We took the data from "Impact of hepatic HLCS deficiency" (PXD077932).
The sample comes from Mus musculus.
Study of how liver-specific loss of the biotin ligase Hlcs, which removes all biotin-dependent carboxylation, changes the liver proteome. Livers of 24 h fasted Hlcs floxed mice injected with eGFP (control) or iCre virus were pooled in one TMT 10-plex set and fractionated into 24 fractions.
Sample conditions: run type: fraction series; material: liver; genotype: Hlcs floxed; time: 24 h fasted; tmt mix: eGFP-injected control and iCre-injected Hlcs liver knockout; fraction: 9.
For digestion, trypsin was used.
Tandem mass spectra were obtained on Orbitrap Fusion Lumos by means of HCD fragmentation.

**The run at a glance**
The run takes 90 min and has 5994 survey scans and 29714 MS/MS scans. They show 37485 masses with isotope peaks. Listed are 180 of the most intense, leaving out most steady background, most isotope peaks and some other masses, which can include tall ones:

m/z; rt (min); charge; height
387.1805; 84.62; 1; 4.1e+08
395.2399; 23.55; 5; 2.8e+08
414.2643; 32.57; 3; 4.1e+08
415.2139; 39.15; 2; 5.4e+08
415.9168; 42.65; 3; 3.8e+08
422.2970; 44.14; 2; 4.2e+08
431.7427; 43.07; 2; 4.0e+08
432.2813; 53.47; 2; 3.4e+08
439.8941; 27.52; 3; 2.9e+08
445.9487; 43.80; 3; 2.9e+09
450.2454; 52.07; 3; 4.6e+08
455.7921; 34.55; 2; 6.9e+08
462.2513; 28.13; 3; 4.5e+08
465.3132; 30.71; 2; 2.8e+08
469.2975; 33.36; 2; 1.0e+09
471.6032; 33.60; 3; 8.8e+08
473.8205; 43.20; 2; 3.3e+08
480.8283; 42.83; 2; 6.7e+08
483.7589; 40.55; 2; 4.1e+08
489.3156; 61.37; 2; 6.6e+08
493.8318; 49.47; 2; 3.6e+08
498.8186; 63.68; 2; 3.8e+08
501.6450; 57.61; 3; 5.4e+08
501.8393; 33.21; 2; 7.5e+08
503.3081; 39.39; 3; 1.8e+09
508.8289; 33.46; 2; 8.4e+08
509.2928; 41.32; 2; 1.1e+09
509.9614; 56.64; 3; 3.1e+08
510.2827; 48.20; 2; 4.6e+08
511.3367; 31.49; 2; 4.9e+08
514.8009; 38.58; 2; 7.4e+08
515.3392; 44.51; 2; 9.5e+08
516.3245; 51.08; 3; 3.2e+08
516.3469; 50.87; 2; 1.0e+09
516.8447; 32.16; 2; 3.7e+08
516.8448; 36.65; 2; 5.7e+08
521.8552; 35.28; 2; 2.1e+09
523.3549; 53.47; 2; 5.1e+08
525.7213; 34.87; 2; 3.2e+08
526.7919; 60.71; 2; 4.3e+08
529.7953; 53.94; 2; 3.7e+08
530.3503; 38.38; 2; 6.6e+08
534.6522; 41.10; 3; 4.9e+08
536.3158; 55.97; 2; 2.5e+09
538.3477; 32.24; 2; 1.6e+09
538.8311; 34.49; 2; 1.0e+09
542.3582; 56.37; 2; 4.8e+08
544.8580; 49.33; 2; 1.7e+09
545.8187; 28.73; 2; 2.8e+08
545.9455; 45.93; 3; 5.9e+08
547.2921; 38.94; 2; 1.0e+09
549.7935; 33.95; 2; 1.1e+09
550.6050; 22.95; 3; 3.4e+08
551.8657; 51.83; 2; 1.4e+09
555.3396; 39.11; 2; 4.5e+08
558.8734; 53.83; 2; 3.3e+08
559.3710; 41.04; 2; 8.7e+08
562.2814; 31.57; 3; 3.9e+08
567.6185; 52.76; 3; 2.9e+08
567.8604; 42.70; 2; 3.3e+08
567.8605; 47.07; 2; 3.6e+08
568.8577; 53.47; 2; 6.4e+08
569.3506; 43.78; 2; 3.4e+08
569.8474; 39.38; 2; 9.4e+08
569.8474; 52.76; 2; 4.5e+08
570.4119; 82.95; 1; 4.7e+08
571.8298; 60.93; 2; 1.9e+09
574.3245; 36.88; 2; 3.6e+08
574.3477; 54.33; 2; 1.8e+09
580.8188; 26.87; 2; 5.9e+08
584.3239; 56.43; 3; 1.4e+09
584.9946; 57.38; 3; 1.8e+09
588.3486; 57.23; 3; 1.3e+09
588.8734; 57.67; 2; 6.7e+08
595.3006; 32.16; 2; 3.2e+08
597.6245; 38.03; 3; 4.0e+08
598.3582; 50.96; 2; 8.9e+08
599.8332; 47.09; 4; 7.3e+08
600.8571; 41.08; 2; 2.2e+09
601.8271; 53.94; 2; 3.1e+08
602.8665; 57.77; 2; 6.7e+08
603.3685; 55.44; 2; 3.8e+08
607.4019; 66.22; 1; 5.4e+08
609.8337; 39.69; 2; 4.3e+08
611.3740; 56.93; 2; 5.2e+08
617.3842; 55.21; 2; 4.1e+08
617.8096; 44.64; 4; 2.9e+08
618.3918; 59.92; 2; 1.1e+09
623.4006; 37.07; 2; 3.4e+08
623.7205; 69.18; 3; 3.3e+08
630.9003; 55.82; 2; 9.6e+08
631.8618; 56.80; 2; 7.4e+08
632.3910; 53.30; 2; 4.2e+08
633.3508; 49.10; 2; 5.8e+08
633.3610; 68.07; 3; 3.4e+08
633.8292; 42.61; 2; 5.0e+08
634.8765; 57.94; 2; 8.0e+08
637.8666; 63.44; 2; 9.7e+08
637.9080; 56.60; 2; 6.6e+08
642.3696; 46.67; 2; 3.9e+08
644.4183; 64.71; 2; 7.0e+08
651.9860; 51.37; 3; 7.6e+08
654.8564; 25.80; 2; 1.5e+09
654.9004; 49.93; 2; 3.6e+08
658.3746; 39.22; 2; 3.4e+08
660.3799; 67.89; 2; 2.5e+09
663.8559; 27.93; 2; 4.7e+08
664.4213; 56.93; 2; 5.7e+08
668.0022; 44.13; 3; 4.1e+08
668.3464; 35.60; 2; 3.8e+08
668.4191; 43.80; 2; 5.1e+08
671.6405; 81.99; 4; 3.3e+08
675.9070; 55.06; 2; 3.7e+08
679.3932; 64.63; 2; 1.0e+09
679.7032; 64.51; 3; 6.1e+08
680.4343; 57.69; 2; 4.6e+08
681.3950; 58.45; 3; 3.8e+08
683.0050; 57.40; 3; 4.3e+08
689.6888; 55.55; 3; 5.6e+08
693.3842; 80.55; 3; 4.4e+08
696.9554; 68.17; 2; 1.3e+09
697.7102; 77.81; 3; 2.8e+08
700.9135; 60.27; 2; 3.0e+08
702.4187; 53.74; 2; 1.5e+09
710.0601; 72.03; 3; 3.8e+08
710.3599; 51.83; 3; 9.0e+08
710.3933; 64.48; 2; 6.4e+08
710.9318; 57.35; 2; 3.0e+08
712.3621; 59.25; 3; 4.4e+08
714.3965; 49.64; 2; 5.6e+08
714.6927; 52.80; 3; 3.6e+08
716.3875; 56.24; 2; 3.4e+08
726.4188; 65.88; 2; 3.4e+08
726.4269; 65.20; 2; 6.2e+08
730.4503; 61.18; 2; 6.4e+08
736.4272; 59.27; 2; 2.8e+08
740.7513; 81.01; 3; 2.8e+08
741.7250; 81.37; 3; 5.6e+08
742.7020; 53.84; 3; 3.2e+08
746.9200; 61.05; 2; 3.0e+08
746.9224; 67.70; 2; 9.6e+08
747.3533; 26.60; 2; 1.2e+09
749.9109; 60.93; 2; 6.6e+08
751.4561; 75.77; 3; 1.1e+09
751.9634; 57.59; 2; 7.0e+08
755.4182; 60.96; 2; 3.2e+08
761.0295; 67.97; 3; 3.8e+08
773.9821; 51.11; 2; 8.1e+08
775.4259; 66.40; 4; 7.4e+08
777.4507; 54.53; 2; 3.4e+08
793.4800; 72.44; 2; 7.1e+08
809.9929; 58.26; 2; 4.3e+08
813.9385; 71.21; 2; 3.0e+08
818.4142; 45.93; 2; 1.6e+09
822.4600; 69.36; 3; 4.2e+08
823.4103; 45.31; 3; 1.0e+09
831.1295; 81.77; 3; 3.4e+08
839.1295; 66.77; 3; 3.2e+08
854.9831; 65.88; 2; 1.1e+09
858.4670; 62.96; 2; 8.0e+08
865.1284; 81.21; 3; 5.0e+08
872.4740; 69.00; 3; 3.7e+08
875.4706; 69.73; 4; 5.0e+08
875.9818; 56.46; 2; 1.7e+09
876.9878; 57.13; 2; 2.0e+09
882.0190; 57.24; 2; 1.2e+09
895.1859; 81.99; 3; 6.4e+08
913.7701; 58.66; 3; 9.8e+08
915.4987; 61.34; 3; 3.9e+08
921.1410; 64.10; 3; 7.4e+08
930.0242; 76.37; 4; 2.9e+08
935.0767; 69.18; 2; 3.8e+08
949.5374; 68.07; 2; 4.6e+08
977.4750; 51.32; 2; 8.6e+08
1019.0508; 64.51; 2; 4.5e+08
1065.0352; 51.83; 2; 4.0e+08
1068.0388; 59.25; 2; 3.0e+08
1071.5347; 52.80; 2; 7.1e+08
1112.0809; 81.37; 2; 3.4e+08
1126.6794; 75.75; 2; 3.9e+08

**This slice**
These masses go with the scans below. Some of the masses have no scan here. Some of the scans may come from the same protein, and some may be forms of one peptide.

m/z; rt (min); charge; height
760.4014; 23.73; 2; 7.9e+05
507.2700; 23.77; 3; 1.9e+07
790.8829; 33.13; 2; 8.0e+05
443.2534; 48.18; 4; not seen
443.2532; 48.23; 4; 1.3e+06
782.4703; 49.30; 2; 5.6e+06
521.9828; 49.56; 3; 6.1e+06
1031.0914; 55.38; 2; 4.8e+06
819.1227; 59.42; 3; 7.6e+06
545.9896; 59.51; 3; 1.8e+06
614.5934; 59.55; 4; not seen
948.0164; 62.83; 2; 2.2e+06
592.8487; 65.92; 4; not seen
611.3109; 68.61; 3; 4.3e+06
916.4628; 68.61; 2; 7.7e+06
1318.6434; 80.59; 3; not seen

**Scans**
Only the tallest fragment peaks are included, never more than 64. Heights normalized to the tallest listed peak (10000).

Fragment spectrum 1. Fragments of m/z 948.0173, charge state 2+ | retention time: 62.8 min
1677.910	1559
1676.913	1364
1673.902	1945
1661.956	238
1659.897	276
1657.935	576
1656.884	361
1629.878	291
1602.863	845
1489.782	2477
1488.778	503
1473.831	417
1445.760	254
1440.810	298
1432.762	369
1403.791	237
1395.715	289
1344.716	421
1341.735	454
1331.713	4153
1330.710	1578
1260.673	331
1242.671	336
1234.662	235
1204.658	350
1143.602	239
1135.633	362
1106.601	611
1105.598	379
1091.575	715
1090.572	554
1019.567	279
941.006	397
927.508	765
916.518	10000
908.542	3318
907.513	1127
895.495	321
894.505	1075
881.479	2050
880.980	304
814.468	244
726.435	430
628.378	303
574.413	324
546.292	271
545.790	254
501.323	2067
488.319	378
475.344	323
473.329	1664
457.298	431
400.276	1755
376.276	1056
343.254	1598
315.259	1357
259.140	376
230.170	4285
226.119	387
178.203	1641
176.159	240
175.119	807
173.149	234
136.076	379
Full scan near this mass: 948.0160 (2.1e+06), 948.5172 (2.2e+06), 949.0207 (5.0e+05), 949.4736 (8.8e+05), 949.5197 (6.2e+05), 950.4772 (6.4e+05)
Best hit: (tmt)-LGTPQSNYLGM(ox)LVTR
Conf.: 0.99
Interpreted peaks: 136.076 is immonium Y | 175.119 is y_1 | 230.170 is tag ion | 259.140 is y_2-NH3 | 315.259 is a_1 | 343.254 is b_1 | 400.276 is b_2 | 473.329 is a_3 | 488.319 is y_4 | 501.323 is b_3 | 628.378 is y_6-CH4SO | 726.435 is b_5 | 927.508 is b_7 | 1090.572 is b_8 | 1091.575 is b_8 13C | 1105.598 is y_10-CH4SO | 1242.671 is b_10-H2O | 1260.673 is b_10 | 1330.710 is y_12-CH4SO | 1488.778 is y_14-CH4SO

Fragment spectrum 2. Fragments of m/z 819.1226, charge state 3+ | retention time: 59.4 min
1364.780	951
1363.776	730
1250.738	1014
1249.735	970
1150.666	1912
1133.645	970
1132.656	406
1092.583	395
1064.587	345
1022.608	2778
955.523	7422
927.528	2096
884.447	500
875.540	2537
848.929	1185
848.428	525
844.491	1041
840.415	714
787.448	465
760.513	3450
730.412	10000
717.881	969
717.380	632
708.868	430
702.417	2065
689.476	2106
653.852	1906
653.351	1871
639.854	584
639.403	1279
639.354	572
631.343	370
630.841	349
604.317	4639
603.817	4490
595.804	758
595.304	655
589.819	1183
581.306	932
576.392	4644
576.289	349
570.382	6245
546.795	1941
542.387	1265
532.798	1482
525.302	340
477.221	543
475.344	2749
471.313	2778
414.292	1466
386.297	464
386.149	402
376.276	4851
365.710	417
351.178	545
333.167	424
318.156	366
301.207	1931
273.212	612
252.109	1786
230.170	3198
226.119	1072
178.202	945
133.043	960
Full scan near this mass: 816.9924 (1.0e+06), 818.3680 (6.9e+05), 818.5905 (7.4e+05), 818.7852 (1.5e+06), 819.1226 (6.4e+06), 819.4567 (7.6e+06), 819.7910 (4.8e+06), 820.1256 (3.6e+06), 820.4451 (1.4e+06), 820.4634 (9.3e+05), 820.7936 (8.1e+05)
Best hit: (tmt)-AIGVC(cam)PQHNVQFDALTVK(tmt)
Conf.: 0.99
Interpreted peaks: 133.043 is immonium C(cam) | 226.119 is int PQ | 230.170 is tag ion | 252.109 is int HN | 273.212 is a_1 | 301.207 is b_1 | 351.178 is int HNV | 376.276 is y_1 | 386.149 is int C(cam)PQ | 386.297 is a_2 | 414.292 is b_2 | 471.313 is b_3 | 475.344 is y_2 | 477.221 is int PQHN | 542.387 is a_4 | 546.795 is b_8++ | 570.382 is b_4 | 576.289 is int PQHNV | 576.392 is y_3 | 595.304 is b_9-NH3++ | 595.804 is b_9-NH3++ 13C | 603.817 is b_9++ | 604.317 is b_9++ 13C | 653.351 is b_10++ | 653.852 is b_10++ 13C | 689.476 is y_4 | 702.417 is a_5 | 708.868 is b_11-NH3++ | 717.380 is b_11++ | 717.881 is b_11++ 13C | 730.412 is b_5 | 760.513 is y_5 | 848.428 is b_13++ | 875.540 is y_6 | 927.528 is a_7 | 955.523 is b_7 | 1022.608 is y_7 | 1064.587 is a_8 | 1092.583 is b_8 | 1132.656 is y_8-H2O | 1133.645 is y_8-NH3 | 1150.666 is y_8 | 1249.735 is y_9 | 1250.738 is y_9 13C | 1363.776 is y_10 | 1364.780 is y_10 13C

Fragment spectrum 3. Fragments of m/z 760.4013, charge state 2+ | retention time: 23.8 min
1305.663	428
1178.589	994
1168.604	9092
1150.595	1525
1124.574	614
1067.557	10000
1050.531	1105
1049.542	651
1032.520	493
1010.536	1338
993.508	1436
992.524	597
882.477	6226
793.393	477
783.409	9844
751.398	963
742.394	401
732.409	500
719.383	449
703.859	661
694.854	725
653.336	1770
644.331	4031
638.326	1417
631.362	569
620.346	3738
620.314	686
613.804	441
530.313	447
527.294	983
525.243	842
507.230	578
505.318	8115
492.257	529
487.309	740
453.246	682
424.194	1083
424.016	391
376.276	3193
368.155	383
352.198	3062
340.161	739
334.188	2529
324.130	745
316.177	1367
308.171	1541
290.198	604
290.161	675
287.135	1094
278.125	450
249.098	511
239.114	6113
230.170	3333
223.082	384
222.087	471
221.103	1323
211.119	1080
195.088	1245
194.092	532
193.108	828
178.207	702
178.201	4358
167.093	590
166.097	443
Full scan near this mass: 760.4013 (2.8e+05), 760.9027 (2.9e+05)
Best hit: ITHTGQVYDEK(tmt)
Conf.: 0.99
Interpreted peaks: 211.119 is int TH-CO | 221.103 is int TH-H2O | 230.170 is tag ion | 239.114 is int TH | 287.135 is int TGQ | 334.188 is b_3-H2O | 340.161 is int THT | 352.198 is b_3 | 376.276 is y_1 | 424.194 is int HTGQ | 453.246 is b_4 | 487.309 is y_2-H2O | 492.257 is b_5-H2O | 505.318 is y_2 | 620.314 is b_6-H2O | 620.346 is y_3 | 638.326 is b_6 | 644.331 is y_9-H2O++ | 653.336 is y_9++ | 694.854 is y_10-H2O++ | 703.859 is y_10++ | 719.383 is b_7-H2O | 751.398 is precursor-H2O++ | 783.409 is y_4 | 882.477 is y_5 | 992.524 is y_6-H2O | 993.508 is y_6-NH3 | 1010.536 is y_6 | 1049.542 is y_7-H2O | 1050.531 is y_7-NH3 | 1067.557 is y_7 | 1150.595 is y_8-H2O | 1168.604 is y_8 | 1305.663 is y_9

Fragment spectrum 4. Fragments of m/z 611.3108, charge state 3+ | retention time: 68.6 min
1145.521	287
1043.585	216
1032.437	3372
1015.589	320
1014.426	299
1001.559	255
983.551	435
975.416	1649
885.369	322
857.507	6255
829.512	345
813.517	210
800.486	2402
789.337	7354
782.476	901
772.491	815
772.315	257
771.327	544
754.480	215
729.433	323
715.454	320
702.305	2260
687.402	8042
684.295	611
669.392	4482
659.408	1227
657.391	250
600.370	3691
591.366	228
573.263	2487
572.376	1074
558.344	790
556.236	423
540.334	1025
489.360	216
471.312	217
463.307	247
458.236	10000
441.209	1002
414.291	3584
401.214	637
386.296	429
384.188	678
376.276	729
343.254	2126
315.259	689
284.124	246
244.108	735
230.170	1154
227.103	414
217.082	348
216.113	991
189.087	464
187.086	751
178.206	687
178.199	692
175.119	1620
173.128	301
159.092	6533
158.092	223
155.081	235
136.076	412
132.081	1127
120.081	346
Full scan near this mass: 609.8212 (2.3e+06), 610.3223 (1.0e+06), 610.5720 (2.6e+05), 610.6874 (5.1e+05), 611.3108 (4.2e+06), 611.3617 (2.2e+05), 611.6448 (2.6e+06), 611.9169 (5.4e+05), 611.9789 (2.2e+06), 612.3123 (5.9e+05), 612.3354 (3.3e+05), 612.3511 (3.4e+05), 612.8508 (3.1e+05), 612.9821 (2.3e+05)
Best hit: (tmt)-LAWSLGWSEDGPER
Conf.: 0.99
Interpreted peaks: 155.081 is int GP | 158.092 is y_1-NH3 | 159.092 is immonium W | 175.119 is y_1 | 189.087 is int SE-CO | 216.113 is int GW-CO | 217.082 is int SE | 227.103 is int PE | 230.170 is tag ion | 244.108 is int GW | 284.124 is int GPE | 315.259 is a_1 | 343.254 is b_1 | 384.188 is y_3-NH3 | 386.296 is a_2 | 401.214 is y_3 | 414.291 is b_2 | 441.209 is y_4-NH3 | 458.236 is y_4 | 556.236 is y_5-NH3 | 572.376 is a_3 | 573.263 is y_5 | 600.370 is b_3 | 659.408 is a_4 | 669.392 is b_4-H2O | 684.295 is y_6-H2O | 687.402 is b_4 | 702.305 is y_6 | 771.327 is y_7-H2O | 772.315 is y_7-NH3 | 772.491 is a_5 | 782.476 is b_5-H2O | 789.337 is y_7 | 800.486 is b_5 | 829.512 is a_6 | 857.507 is b_6 | 975.416 is y_8 | 1014.426 is y_9-H2O | 1015.589 is a_7 | 1032.437 is y_9 | 1043.585 is b_7 | 1145.521 is y_10

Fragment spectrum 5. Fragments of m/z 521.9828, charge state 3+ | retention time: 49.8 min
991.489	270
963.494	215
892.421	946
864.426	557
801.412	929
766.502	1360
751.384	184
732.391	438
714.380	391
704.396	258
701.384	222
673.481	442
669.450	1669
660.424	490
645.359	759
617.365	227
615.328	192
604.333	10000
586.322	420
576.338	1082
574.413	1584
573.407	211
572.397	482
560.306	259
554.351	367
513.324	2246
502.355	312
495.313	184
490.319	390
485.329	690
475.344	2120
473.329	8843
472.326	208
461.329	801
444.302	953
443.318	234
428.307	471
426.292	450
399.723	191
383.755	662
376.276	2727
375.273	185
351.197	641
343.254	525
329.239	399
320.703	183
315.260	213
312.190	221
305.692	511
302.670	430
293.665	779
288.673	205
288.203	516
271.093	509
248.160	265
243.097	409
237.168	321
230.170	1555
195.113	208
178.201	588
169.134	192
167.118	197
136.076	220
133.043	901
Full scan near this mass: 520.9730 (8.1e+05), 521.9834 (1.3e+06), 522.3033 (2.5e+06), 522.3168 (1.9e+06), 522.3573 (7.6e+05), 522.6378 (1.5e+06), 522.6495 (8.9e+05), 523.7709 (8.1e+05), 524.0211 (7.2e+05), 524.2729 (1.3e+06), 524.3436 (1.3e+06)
Best hit: (tmt)-ITC(cam)PPPPVPK(tmt)
Conf.: 0.99
Interpreted peaks: 133.043 is immonium C(cam) | 167.118 is int PP-CO | 195.113 is int PP | 230.170 is tag ion | 237.168 is y_2++ | 315.260 is a_1 | 343.254 is b_1 | 376.276 is y_1 | 383.755 is y_5++ | 426.292 is b_2-H2O | 444.302 is b_2 | 473.329 is y_2 | 572.397 is y_3 | 576.338 is a_3 | 586.322 is b_3-H2O | 604.333 is b_3 | 669.450 is y_4 | 701.384 is b_4 | 766.502 is y_5
Apparently also in the isolation window: (tmt)-VVGC(cam)SC(cam)VVVK(tmt) (3+, m/z 522.30): 428.307 is b_2 | 475.344 is y_2 | 485.329 is b_3 | 574.413 is y_3 | 645.359 is b_4 | 673.481 is y_4 | 732.391 is b_5 | 892.421 is b_6 | 991.489 is b_7

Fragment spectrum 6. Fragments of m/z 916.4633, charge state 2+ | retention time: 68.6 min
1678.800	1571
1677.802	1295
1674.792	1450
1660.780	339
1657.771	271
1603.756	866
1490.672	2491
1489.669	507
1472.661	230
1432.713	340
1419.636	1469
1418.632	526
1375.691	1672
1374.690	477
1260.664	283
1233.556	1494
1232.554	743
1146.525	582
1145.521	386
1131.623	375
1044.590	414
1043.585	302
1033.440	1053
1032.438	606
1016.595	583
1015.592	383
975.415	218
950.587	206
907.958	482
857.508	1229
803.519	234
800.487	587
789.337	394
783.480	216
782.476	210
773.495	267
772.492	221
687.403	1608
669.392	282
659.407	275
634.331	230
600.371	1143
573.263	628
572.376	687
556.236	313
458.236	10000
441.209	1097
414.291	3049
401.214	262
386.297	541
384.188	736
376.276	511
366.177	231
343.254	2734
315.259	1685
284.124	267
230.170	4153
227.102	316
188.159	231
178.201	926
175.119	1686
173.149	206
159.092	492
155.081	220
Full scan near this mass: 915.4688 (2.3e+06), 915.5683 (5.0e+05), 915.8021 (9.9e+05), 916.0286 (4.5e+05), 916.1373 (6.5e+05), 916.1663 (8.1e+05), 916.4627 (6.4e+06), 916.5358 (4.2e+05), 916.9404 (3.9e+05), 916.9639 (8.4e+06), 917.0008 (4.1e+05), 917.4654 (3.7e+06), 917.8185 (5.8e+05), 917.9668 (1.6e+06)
The same neutral mass as scan 4, at another charge and at about the same time. Shared peaks include scan 4's y_1, y_3, y_4, y_5, y_7, y_8, y_9 and y_10.
Best hit: (tmt)-LAWSLGWSEDGPER
Conf.: 0.99
Interpreted peaks: 155.081 is int GP | 159.092 is immonium W | 175.119 is y_1 | 227.102 is int PE | 230.170 is tag ion | 284.124 is int GPE | 315.259 is a_1 | 343.254 is b_1 | 384.188 is y_3-NH3 | 386.297 is a_2 | 401.214 is y_3 | 414.291 is b_2 | 441.209 is y_4-NH3 | 458.236 is y_4 | 556.236 is y_5-NH3 | 572.376 is a_3 | 573.263 is y_5 | 600.371 is b_3 | 659.407 is a_4 | 669.392 is b_4-H2O | 687.403 is b_4 | 772.492 is a_5 | 782.476 is b_5-H2O | 789.337 is y_7 | 800.487 is b_5 | 857.508 is b_6 | 975.415 is y_8 | 1015.592 is a_7 | 1032.438 is y_9 | 1043.585 is b_7 | 1145.521 is y_10 | 1232.554 is y_11 | 1374.690 is b_10 | 1418.632 is y_12 | 1489.669 is y_13

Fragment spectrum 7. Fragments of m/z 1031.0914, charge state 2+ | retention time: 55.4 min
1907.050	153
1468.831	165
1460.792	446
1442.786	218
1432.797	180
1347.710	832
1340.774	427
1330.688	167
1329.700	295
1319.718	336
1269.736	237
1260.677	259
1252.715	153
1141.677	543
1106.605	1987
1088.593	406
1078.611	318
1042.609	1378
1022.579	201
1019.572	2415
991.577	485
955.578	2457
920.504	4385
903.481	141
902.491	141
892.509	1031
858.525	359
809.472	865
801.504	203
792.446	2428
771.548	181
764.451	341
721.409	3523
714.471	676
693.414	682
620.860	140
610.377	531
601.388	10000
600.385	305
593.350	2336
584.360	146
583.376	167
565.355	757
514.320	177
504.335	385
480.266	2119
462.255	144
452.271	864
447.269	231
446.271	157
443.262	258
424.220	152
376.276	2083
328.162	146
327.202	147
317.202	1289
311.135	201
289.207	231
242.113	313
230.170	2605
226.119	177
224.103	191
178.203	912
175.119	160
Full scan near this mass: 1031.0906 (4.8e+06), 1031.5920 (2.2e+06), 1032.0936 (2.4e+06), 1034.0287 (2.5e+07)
Best hit: (tmt)-SYLQAQVSPGSIPQK(tmt)
Conf.: 0.99
Interpreted peaks: 224.103 is int SPG-H2O | 226.119 is int PQ | 230.170 is tag ion | 242.113 is int SPG | 289.207 is a_1 | 317.202 is b_1 | 328.162 is int QAQ | 376.276 is y_1 | 452.271 is a_2 | 462.255 is b_2-H2O | 480.266 is b_2 | 504.335 is y_2 | 565.355 is a_3 | 583.376 is y_3-H2O | 584.360 is y_3-NH3 | 593.350 is b_3 | 601.388 is y_3 | 693.414 is a_4 | 714.471 is y_4 | 721.409 is b_4 | 764.451 is a_5 | 792.446 is b_5 | 801.504 is y_5 | 858.525 is y_6 | 892.509 is a_6 | 902.491 is b_6-H2O | 903.481 is b_6-NH3 | 920.504 is b_6 | 955.578 is y_7 | 991.577 is a_7 | 1019.572 is b_7 | 1022.579 is precursor-NH3++ | 1042.609 is y_8 | 1078.611 is a_8 | 1088.593 is b_8-H2O | 1106.605 is b_8 | 1141.677 is y_9 | 1252.715 is y_10-NH3 | 1260.677 is b_10 | 1269.736 is y_10 | 1319.718 is a_11 | 1329.700 is b_11-H2O | 1330.688 is b_11-NH3 | 1340.774 is y_11 | 1347.710 is b_11 | 1432.797 is a_12 | 1442.786 is b_12-H2O | 1460.792 is b_12 | 1468.831 is y_12

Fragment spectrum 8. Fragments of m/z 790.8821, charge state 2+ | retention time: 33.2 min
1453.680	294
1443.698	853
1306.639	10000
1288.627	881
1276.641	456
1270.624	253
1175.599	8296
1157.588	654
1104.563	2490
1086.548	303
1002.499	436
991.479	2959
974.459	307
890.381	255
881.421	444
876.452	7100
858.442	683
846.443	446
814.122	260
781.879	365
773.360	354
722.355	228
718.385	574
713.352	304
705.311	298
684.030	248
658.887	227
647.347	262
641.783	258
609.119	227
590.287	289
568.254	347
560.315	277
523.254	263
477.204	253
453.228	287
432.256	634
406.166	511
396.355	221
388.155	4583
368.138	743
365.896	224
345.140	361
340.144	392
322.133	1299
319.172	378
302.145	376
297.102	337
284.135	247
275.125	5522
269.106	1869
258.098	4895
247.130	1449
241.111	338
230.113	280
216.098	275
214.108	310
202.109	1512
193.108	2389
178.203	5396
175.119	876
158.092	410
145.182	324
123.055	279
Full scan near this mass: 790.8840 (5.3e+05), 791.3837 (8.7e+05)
Best hit: HHMALDSAASQLSGR
Conf.: 0.99
Interpreted peaks: 158.092 is y_1-NH3 | 175.119 is y_1 | 216.098 is int SQ | 230.113 is int SAA | 241.111 is int HM-CO | 247.130 is a_2 | 269.106 is int HM | 275.125 is b_2 | 302.145 is y_3-NH3 | 319.172 is y_3 | 340.144 is int HMA | 345.140 is int DSAA | 388.155 is b_3-H2O | 406.166 is b_3 | 432.256 is y_4 | 453.228 is int HMAL | 477.204 is b_4 | 560.315 is y_5 | 590.287 is b_5 | 647.347 is y_6 | 705.311 is b_6 | 713.352 is y_14-H2O++ | 718.385 is y_7 | 722.355 is y_14++ | 781.879 is precursor-H2O++ | 858.442 is y_9-H2O | 876.452 is y_9 | 974.459 is y_10-NH3 | 991.479 is y_10 | 1086.548 is y_11-H2O | 1104.563 is y_11 | 1157.588 is y_12-H2O | 1175.599 is y_12 | 1288.627 is y_13-H2O | 1306.639 is y_13 | 1443.698 is y_14

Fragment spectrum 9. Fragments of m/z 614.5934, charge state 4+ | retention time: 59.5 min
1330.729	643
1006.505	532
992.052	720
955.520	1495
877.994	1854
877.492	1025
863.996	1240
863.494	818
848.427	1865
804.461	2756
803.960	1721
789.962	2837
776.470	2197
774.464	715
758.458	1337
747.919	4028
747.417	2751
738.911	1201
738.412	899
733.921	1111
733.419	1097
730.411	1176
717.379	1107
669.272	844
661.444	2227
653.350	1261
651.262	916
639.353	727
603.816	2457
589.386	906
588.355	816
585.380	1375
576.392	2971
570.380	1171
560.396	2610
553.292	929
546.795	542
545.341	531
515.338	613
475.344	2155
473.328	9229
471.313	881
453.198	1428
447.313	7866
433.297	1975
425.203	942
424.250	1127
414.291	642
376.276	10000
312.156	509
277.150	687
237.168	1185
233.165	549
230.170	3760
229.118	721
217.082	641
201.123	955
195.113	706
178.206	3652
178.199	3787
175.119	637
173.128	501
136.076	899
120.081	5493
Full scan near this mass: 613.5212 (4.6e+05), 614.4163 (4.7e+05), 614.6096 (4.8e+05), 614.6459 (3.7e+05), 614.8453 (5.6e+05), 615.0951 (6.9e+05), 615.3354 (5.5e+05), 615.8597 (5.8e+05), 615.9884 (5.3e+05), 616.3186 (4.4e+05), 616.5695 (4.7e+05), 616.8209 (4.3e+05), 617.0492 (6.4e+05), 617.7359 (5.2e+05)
The same neutral mass as scan 2, in a different charge state and at about the same time. Shared peaks include that scan's b_8++, b_9++, b_10++, b_11++, b_13++, y_1, y_2 and y_3.
Best hit: (tmt)-AIGVC(cam)PQHNVQFDALTVK(tmt)
Conf.: 0.99
Interpreted peaks: 120.081 is immonium F | 230.170 is tag ion | 376.276 is y_1 | 414.291 is b_2 | 471.313 is b_3 | 475.344 is y_2 | 546.795 is b_8++ | 570.380 is b_4 | 576.392 is y_3 | 603.816 is b_9++ | 653.350 is b_10++ | 717.379 is b_11++ | 730.411 is b_5 | 848.427 is b_13++ | 955.520 is b_7

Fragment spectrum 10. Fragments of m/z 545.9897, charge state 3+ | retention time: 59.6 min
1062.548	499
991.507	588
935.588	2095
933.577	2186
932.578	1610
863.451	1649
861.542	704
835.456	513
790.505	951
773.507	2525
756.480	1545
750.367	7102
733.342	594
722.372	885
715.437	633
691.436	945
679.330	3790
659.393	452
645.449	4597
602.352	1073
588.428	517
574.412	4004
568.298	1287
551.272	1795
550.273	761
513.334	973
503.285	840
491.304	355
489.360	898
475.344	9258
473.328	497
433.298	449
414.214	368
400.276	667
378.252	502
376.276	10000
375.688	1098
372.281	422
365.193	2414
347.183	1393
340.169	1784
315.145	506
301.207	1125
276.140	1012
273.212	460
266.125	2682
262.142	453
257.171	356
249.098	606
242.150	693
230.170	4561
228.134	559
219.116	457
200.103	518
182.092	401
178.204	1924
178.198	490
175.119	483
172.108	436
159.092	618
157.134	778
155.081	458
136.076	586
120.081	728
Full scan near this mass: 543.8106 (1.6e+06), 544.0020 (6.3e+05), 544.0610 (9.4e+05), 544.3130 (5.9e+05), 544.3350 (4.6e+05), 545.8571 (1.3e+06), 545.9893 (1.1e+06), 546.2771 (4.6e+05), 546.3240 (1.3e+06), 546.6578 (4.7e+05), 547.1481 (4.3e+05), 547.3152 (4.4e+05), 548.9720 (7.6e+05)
Best hit: HQVWQAIQAVVK(tmt)
Conf.: 0.99
Interpreted peaks: 159.092 is immonium W | 172.108 is int QA-CO | 200.103 is int QA | 228.134 is int QV | 230.170 is tag ion | 242.150 is int IQ | 249.098 is b_2-NH3 | 266.125 is b_2 | 276.140 is b_4++ | 315.145 is int WQ | 340.169 is b_5++ | 347.183 is b_3-H2O | 365.193 is b_3 | 375.688 is b_6++ | 376.276 is y_1 | 414.214 is int QVW | 475.344 is y_2 | 551.272 is b_4 | 574.412 is y_3 | 645.449 is y_4 | 679.330 is b_5 | 722.372 is a_6 | 733.342 is b_6-NH3 | 750.367 is b_6 | 756.480 is y_5-NH3 | 773.507 is y_5 | 835.456 is a_7 | 863.451 is b_7 | 991.507 is b_8 | 1062.548 is b_9

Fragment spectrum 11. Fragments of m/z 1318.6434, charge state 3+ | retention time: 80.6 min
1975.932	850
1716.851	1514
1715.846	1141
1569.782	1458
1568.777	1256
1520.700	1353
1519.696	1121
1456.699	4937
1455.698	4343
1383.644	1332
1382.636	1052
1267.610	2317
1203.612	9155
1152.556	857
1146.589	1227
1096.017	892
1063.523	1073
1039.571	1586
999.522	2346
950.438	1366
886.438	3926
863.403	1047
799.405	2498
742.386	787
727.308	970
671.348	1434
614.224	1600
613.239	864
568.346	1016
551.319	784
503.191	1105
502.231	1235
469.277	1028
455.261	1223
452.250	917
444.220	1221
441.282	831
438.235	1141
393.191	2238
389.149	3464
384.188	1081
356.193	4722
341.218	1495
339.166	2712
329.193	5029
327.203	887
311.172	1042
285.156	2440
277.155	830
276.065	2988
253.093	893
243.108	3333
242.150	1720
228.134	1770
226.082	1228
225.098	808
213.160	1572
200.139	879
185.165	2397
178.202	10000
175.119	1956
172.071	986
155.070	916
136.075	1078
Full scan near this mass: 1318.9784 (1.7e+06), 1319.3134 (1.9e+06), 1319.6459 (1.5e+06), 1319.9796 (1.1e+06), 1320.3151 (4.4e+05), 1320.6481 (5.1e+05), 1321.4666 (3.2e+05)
Best hit: VLQNLC(cam)DLYALNGILTNSGDFLHDGFLSGAQVDM(ox)AR
Conf.: 0.90
Interpreted peaks: 136.075 is immonium Y | 175.119 is y_1 | 185.165 is a_2 | 213.160 is b_2 | 285.156 is int LNG | 329.193 is y_3-CH4SO | 341.218 is b_3 | 356.193 is int LQN | 389.149 is int LC(cam)D | 393.191 is y_3 | 438.235 is b_4-NH3 | 444.220 is y_4-CH4SO | 455.261 is b_4 | 469.277 is int LQNL | 502.231 is int LC(cam)DL | 503.191 is int NLC(cam)D | 551.319 is b_5-NH3 | 568.346 is b_5 | 671.348 is y_6-CH4SO | 742.386 is y_7-CH4SO | 799.405 is y_8-CH4SO | 863.403 is y_8 | 886.438 is y_9-CH4SO | 950.438 is y_9 | 999.522 is y_10-CH4SO | 1063.523 is y_10 | 1146.589 is y_11-CH4SO | 1203.612 is y_12-CH4SO | 1267.610 is y_12 | 1382.636 is y_13 | 1383.644 is y_13 13C | 1455.698 is y_14-CH4SO | 1456.699 is y_14-CH4SO 13C | 1519.696 is y_14 | 1520.700 is y_14 13C | 1568.777 is y_15-CH4SO | 1569.782 is y_15-CH4SO 13C | 1715.846 is y_16-CH4SO | 1716.851 is y_16-CH4SO 13C

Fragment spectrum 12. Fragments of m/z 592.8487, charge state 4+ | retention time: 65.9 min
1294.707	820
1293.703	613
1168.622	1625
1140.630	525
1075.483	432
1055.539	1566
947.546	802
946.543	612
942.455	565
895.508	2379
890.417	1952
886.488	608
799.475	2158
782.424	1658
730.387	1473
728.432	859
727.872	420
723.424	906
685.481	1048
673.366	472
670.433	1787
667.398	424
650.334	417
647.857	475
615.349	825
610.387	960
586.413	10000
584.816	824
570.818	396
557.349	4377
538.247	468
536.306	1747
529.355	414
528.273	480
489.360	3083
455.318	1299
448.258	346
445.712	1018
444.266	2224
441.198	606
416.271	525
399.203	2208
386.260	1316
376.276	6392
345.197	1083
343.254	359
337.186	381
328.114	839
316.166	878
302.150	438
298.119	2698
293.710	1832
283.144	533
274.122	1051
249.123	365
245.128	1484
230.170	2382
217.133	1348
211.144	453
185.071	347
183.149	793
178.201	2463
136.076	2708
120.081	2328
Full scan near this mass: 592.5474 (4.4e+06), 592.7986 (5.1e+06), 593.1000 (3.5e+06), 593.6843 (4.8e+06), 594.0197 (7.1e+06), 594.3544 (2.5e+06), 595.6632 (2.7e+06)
Best hit: IC(cam)PK(tmt)PDDLPFATVVPLK(tmt)
Conf.: 0.99
Interpreted peaks: 120.081 is immonium F | 230.170 is tag ion | 274.122 is b_2 | 293.710 is y_3++ | 316.166 is int PFA | 328.114 is int PDD | 376.276 is y_1 | 441.198 is int PDDL | 489.360 is y_2 | 528.273 is b_7++ | 538.247 is int PDDLP | 584.816 is b_8++ | 586.413 is y_3 | 615.349 is int C(cam)PK(tmt) | 667.398 is int PK(tmt)PD | 685.481 is y_4 | 728.432 is b_4 | 782.424 is int PK(tmt)PDD | 895.508 is int PK(tmt)PDDL | 1055.539 is b_7 | 1140.630 is a_8 | 1168.622 is b_8

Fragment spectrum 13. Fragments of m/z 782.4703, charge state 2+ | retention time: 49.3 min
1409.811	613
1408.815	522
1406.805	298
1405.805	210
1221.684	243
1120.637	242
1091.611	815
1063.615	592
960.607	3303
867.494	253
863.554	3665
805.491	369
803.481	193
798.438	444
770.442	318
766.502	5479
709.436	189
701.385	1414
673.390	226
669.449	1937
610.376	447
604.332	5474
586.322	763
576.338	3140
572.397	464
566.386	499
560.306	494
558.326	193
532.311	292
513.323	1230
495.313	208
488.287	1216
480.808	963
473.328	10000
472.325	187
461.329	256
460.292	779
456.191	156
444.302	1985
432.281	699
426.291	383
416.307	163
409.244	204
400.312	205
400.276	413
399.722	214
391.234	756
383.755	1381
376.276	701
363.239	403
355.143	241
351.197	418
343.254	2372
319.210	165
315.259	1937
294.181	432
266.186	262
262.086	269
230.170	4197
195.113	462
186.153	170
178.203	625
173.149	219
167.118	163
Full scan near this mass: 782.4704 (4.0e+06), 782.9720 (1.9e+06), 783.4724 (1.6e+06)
Same neutral mass as scan 5, in a different charge state and at about the same time. Shared peaks include that scan's b_3, b_4, y_1, y_2, y_3, y_4, y_5 and y_5++.
Best hit: (tmt)-ITC(cam)PPPPVPK(tmt)
Conf.: 0.99
Interpreted peaks: 167.118 is int PP-CO | 195.113 is int PP | 230.170 is tag ion | 262.086 is int TC(cam) | 294.181 is int PPV | 315.259 is a_1 | 343.254 is b_1 | 355.143 is int C(cam)PP | 376.276 is y_1 | 383.755 is y_5++ | 391.234 is int PPPV | 416.307 is a_2 | 426.291 is b_2-H2O | 432.281 is y_6++ | 444.302 is b_2 | 456.191 is int TC(cam)PP | 473.328 is y_2 | 480.808 is y_7++ | 488.287 is int PPPPV | 572.397 is y_3 | 576.338 is a_3 | 586.322 is b_3-H2O | 604.332 is b_3 | 669.449 is y_4 | 673.390 is a_4 | 701.385 is b_4 | 766.502 is y_5 | 770.442 is a_5 | 798.438 is b_5 | 863.554 is y_6 | 960.607 is y_7 | 1063.615 is a_8 | 1091.611 is b_8 | 1120.637 is y_8 | 1221.684 is y_9

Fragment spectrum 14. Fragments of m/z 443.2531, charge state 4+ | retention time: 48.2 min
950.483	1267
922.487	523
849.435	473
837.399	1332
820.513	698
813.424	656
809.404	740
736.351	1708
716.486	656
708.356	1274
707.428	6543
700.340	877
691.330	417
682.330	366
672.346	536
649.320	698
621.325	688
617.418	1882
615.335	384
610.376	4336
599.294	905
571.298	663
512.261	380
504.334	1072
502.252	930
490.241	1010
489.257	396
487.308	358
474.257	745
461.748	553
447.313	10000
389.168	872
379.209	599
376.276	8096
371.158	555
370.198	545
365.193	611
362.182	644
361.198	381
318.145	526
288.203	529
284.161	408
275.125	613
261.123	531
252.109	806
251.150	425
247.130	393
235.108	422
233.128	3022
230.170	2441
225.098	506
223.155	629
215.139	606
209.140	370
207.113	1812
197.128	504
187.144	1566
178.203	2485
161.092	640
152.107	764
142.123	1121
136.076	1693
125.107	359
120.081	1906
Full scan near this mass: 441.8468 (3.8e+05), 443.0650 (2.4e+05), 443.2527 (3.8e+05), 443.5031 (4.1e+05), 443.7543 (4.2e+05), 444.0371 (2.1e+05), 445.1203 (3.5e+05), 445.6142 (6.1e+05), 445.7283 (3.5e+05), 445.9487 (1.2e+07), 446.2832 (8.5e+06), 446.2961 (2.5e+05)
Best hit: LTSFINHHIPYAK(tmt)
Conf.: 0.99
Interpreted peaks: 120.081 is immonium F | 136.076 is immonium Y | 187.144 is a_2 | 197.128 is b_2-H2O | 207.113 is int SF-CO | 215.139 is b_2 | 223.155 is int HI-CO | 230.170 is tag ion | 233.128 is int PY-CO | 235.108 is int SF | 247.130 is int HH-CO | 251.150 is int HI | 252.109 is int NH | 261.123 is int PY | 275.125 is int HH | 284.161 is b_3-H2O | 365.193 is int INH | 376.276 is y_1 | 389.168 is int NHH | 447.313 is y_2 | 502.252 is int INHH | 512.261 is int FINH | 610.376 is y_3 | 707.428 is y_4 | 813.424 is b_7 | 820.513 is y_5 | 922.487 is a_8 | 950.483 is b_8

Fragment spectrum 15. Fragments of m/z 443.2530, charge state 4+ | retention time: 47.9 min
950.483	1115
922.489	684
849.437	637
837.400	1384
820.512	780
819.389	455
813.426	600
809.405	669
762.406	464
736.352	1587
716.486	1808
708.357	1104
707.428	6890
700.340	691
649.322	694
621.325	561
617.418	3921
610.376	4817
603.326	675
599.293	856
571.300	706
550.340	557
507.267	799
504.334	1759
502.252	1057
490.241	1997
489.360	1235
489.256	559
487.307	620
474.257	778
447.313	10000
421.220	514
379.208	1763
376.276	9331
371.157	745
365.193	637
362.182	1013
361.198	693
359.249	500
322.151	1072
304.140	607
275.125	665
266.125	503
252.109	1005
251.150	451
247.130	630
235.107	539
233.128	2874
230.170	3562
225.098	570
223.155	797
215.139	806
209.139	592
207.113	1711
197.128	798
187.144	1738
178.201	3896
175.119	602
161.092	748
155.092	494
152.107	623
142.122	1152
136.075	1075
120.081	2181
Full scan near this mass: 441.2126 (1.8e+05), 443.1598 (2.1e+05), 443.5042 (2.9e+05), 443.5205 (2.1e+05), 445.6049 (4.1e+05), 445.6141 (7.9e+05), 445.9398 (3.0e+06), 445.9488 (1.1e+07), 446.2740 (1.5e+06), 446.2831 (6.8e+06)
The same precursor as scan 14 and at about the same time. The peaks in common include scan 14's b_2, b_7, b_8, y_1, y_2, y_3, y_4 and y_5.
Best hit: LTSFINHHIPYAK(tmt)
Conf.: 0.99
Interpreted peaks: 120.081 is immonium F | 136.075 is immonium Y | 187.144 is a_2 | 197.128 is b_2-H2O | 207.113 is int SF-CO | 215.139 is b_2 | 223.155 is int HI-CO | 230.170 is tag ion | 235.107 is int SF | 247.130 is int HH-CO | 251.150 is int HI | 252.109 is int NH | 275.125 is int HH | 359.249 is y_1-NH3 | 365.193 is int INH | 376.276 is y_1 | 447.313 is y_2 | 502.252 is int INHH | 610.376 is y_3 | 707.428 is y_4 | 813.426 is b_7 | 820.512 is y_5 | 922.489 is a_8 | 950.483 is b_8

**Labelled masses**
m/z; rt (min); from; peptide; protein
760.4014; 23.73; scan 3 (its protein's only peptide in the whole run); ITHTGQVYDEK(tmt); Ndufs6 (rests on one peptide)
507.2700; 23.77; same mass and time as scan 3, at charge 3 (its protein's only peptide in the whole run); ITHTGQVYDEK(tmt); Ndufs6 (rests on one peptide)
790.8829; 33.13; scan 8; HHMALDSAASQLSGR; Reep6
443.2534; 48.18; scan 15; LTSFINHHIPYAK(tmt); Abca6
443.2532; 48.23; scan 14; LTSFINHHIPYAK(tmt); Abca6
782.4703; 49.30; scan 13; (tmt)-ITC(cam)PPPPVPK(tmt); Apoh
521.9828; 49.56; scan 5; (tmt)-ITC(cam)PPPPVPK(tmt); Apoh
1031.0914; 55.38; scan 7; (tmt)-SYLQAQVSPGSIPQK(tmt); Acox2
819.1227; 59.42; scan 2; (tmt)-AIGVC(cam)PQHNVQFDALTVK(tmt); Abca6
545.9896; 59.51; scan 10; HQVWQAIQAVVK(tmt); Abca6
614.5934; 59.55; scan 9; (tmt)-AIGVC(cam)PQHNVQFDALTVK(tmt); Abca6
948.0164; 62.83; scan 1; (tmt)-LGTPQSNYLGM(ox)LVTR; Acox2
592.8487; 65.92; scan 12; IC(cam)PK(tmt)PDDLPFATVVPLK(tmt); Apoh
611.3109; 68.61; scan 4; (tmt)-LAWSLGWSEDGPER; Acox2
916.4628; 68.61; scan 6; (tmt)-LAWSLGWSEDGPER; Acox2
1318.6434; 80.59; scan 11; VLQNLC(cam)DLYALNGILTNSGDFLHDGFLSGAQVDM(ox)AR; Acox2

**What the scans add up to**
- Scans 1, 4, 6, 7 and 11: 4 peptides of Peroxisomal acyl-coenzyme A oxidase 2 (Acox2, Q9QXD1). These scans cover residues 90-103, 283-297, 454-468 and 571-606 of its 681 residues.
- Scans 2, 9, 10, 14 and 15: 3 peptides of ATP-binding cassette sub-family A member 6 (Abca6, Q8K441). These scans cover residues 557-574, 723-735 and 1456-1467 of its 1624 residues.
- Scans 5, 12 and 13: 2 peptides of Beta-2-glycoprotein 1 (Apoh, Q01339). These scans cover residues 22-38 and 140-149 of its 345 residues.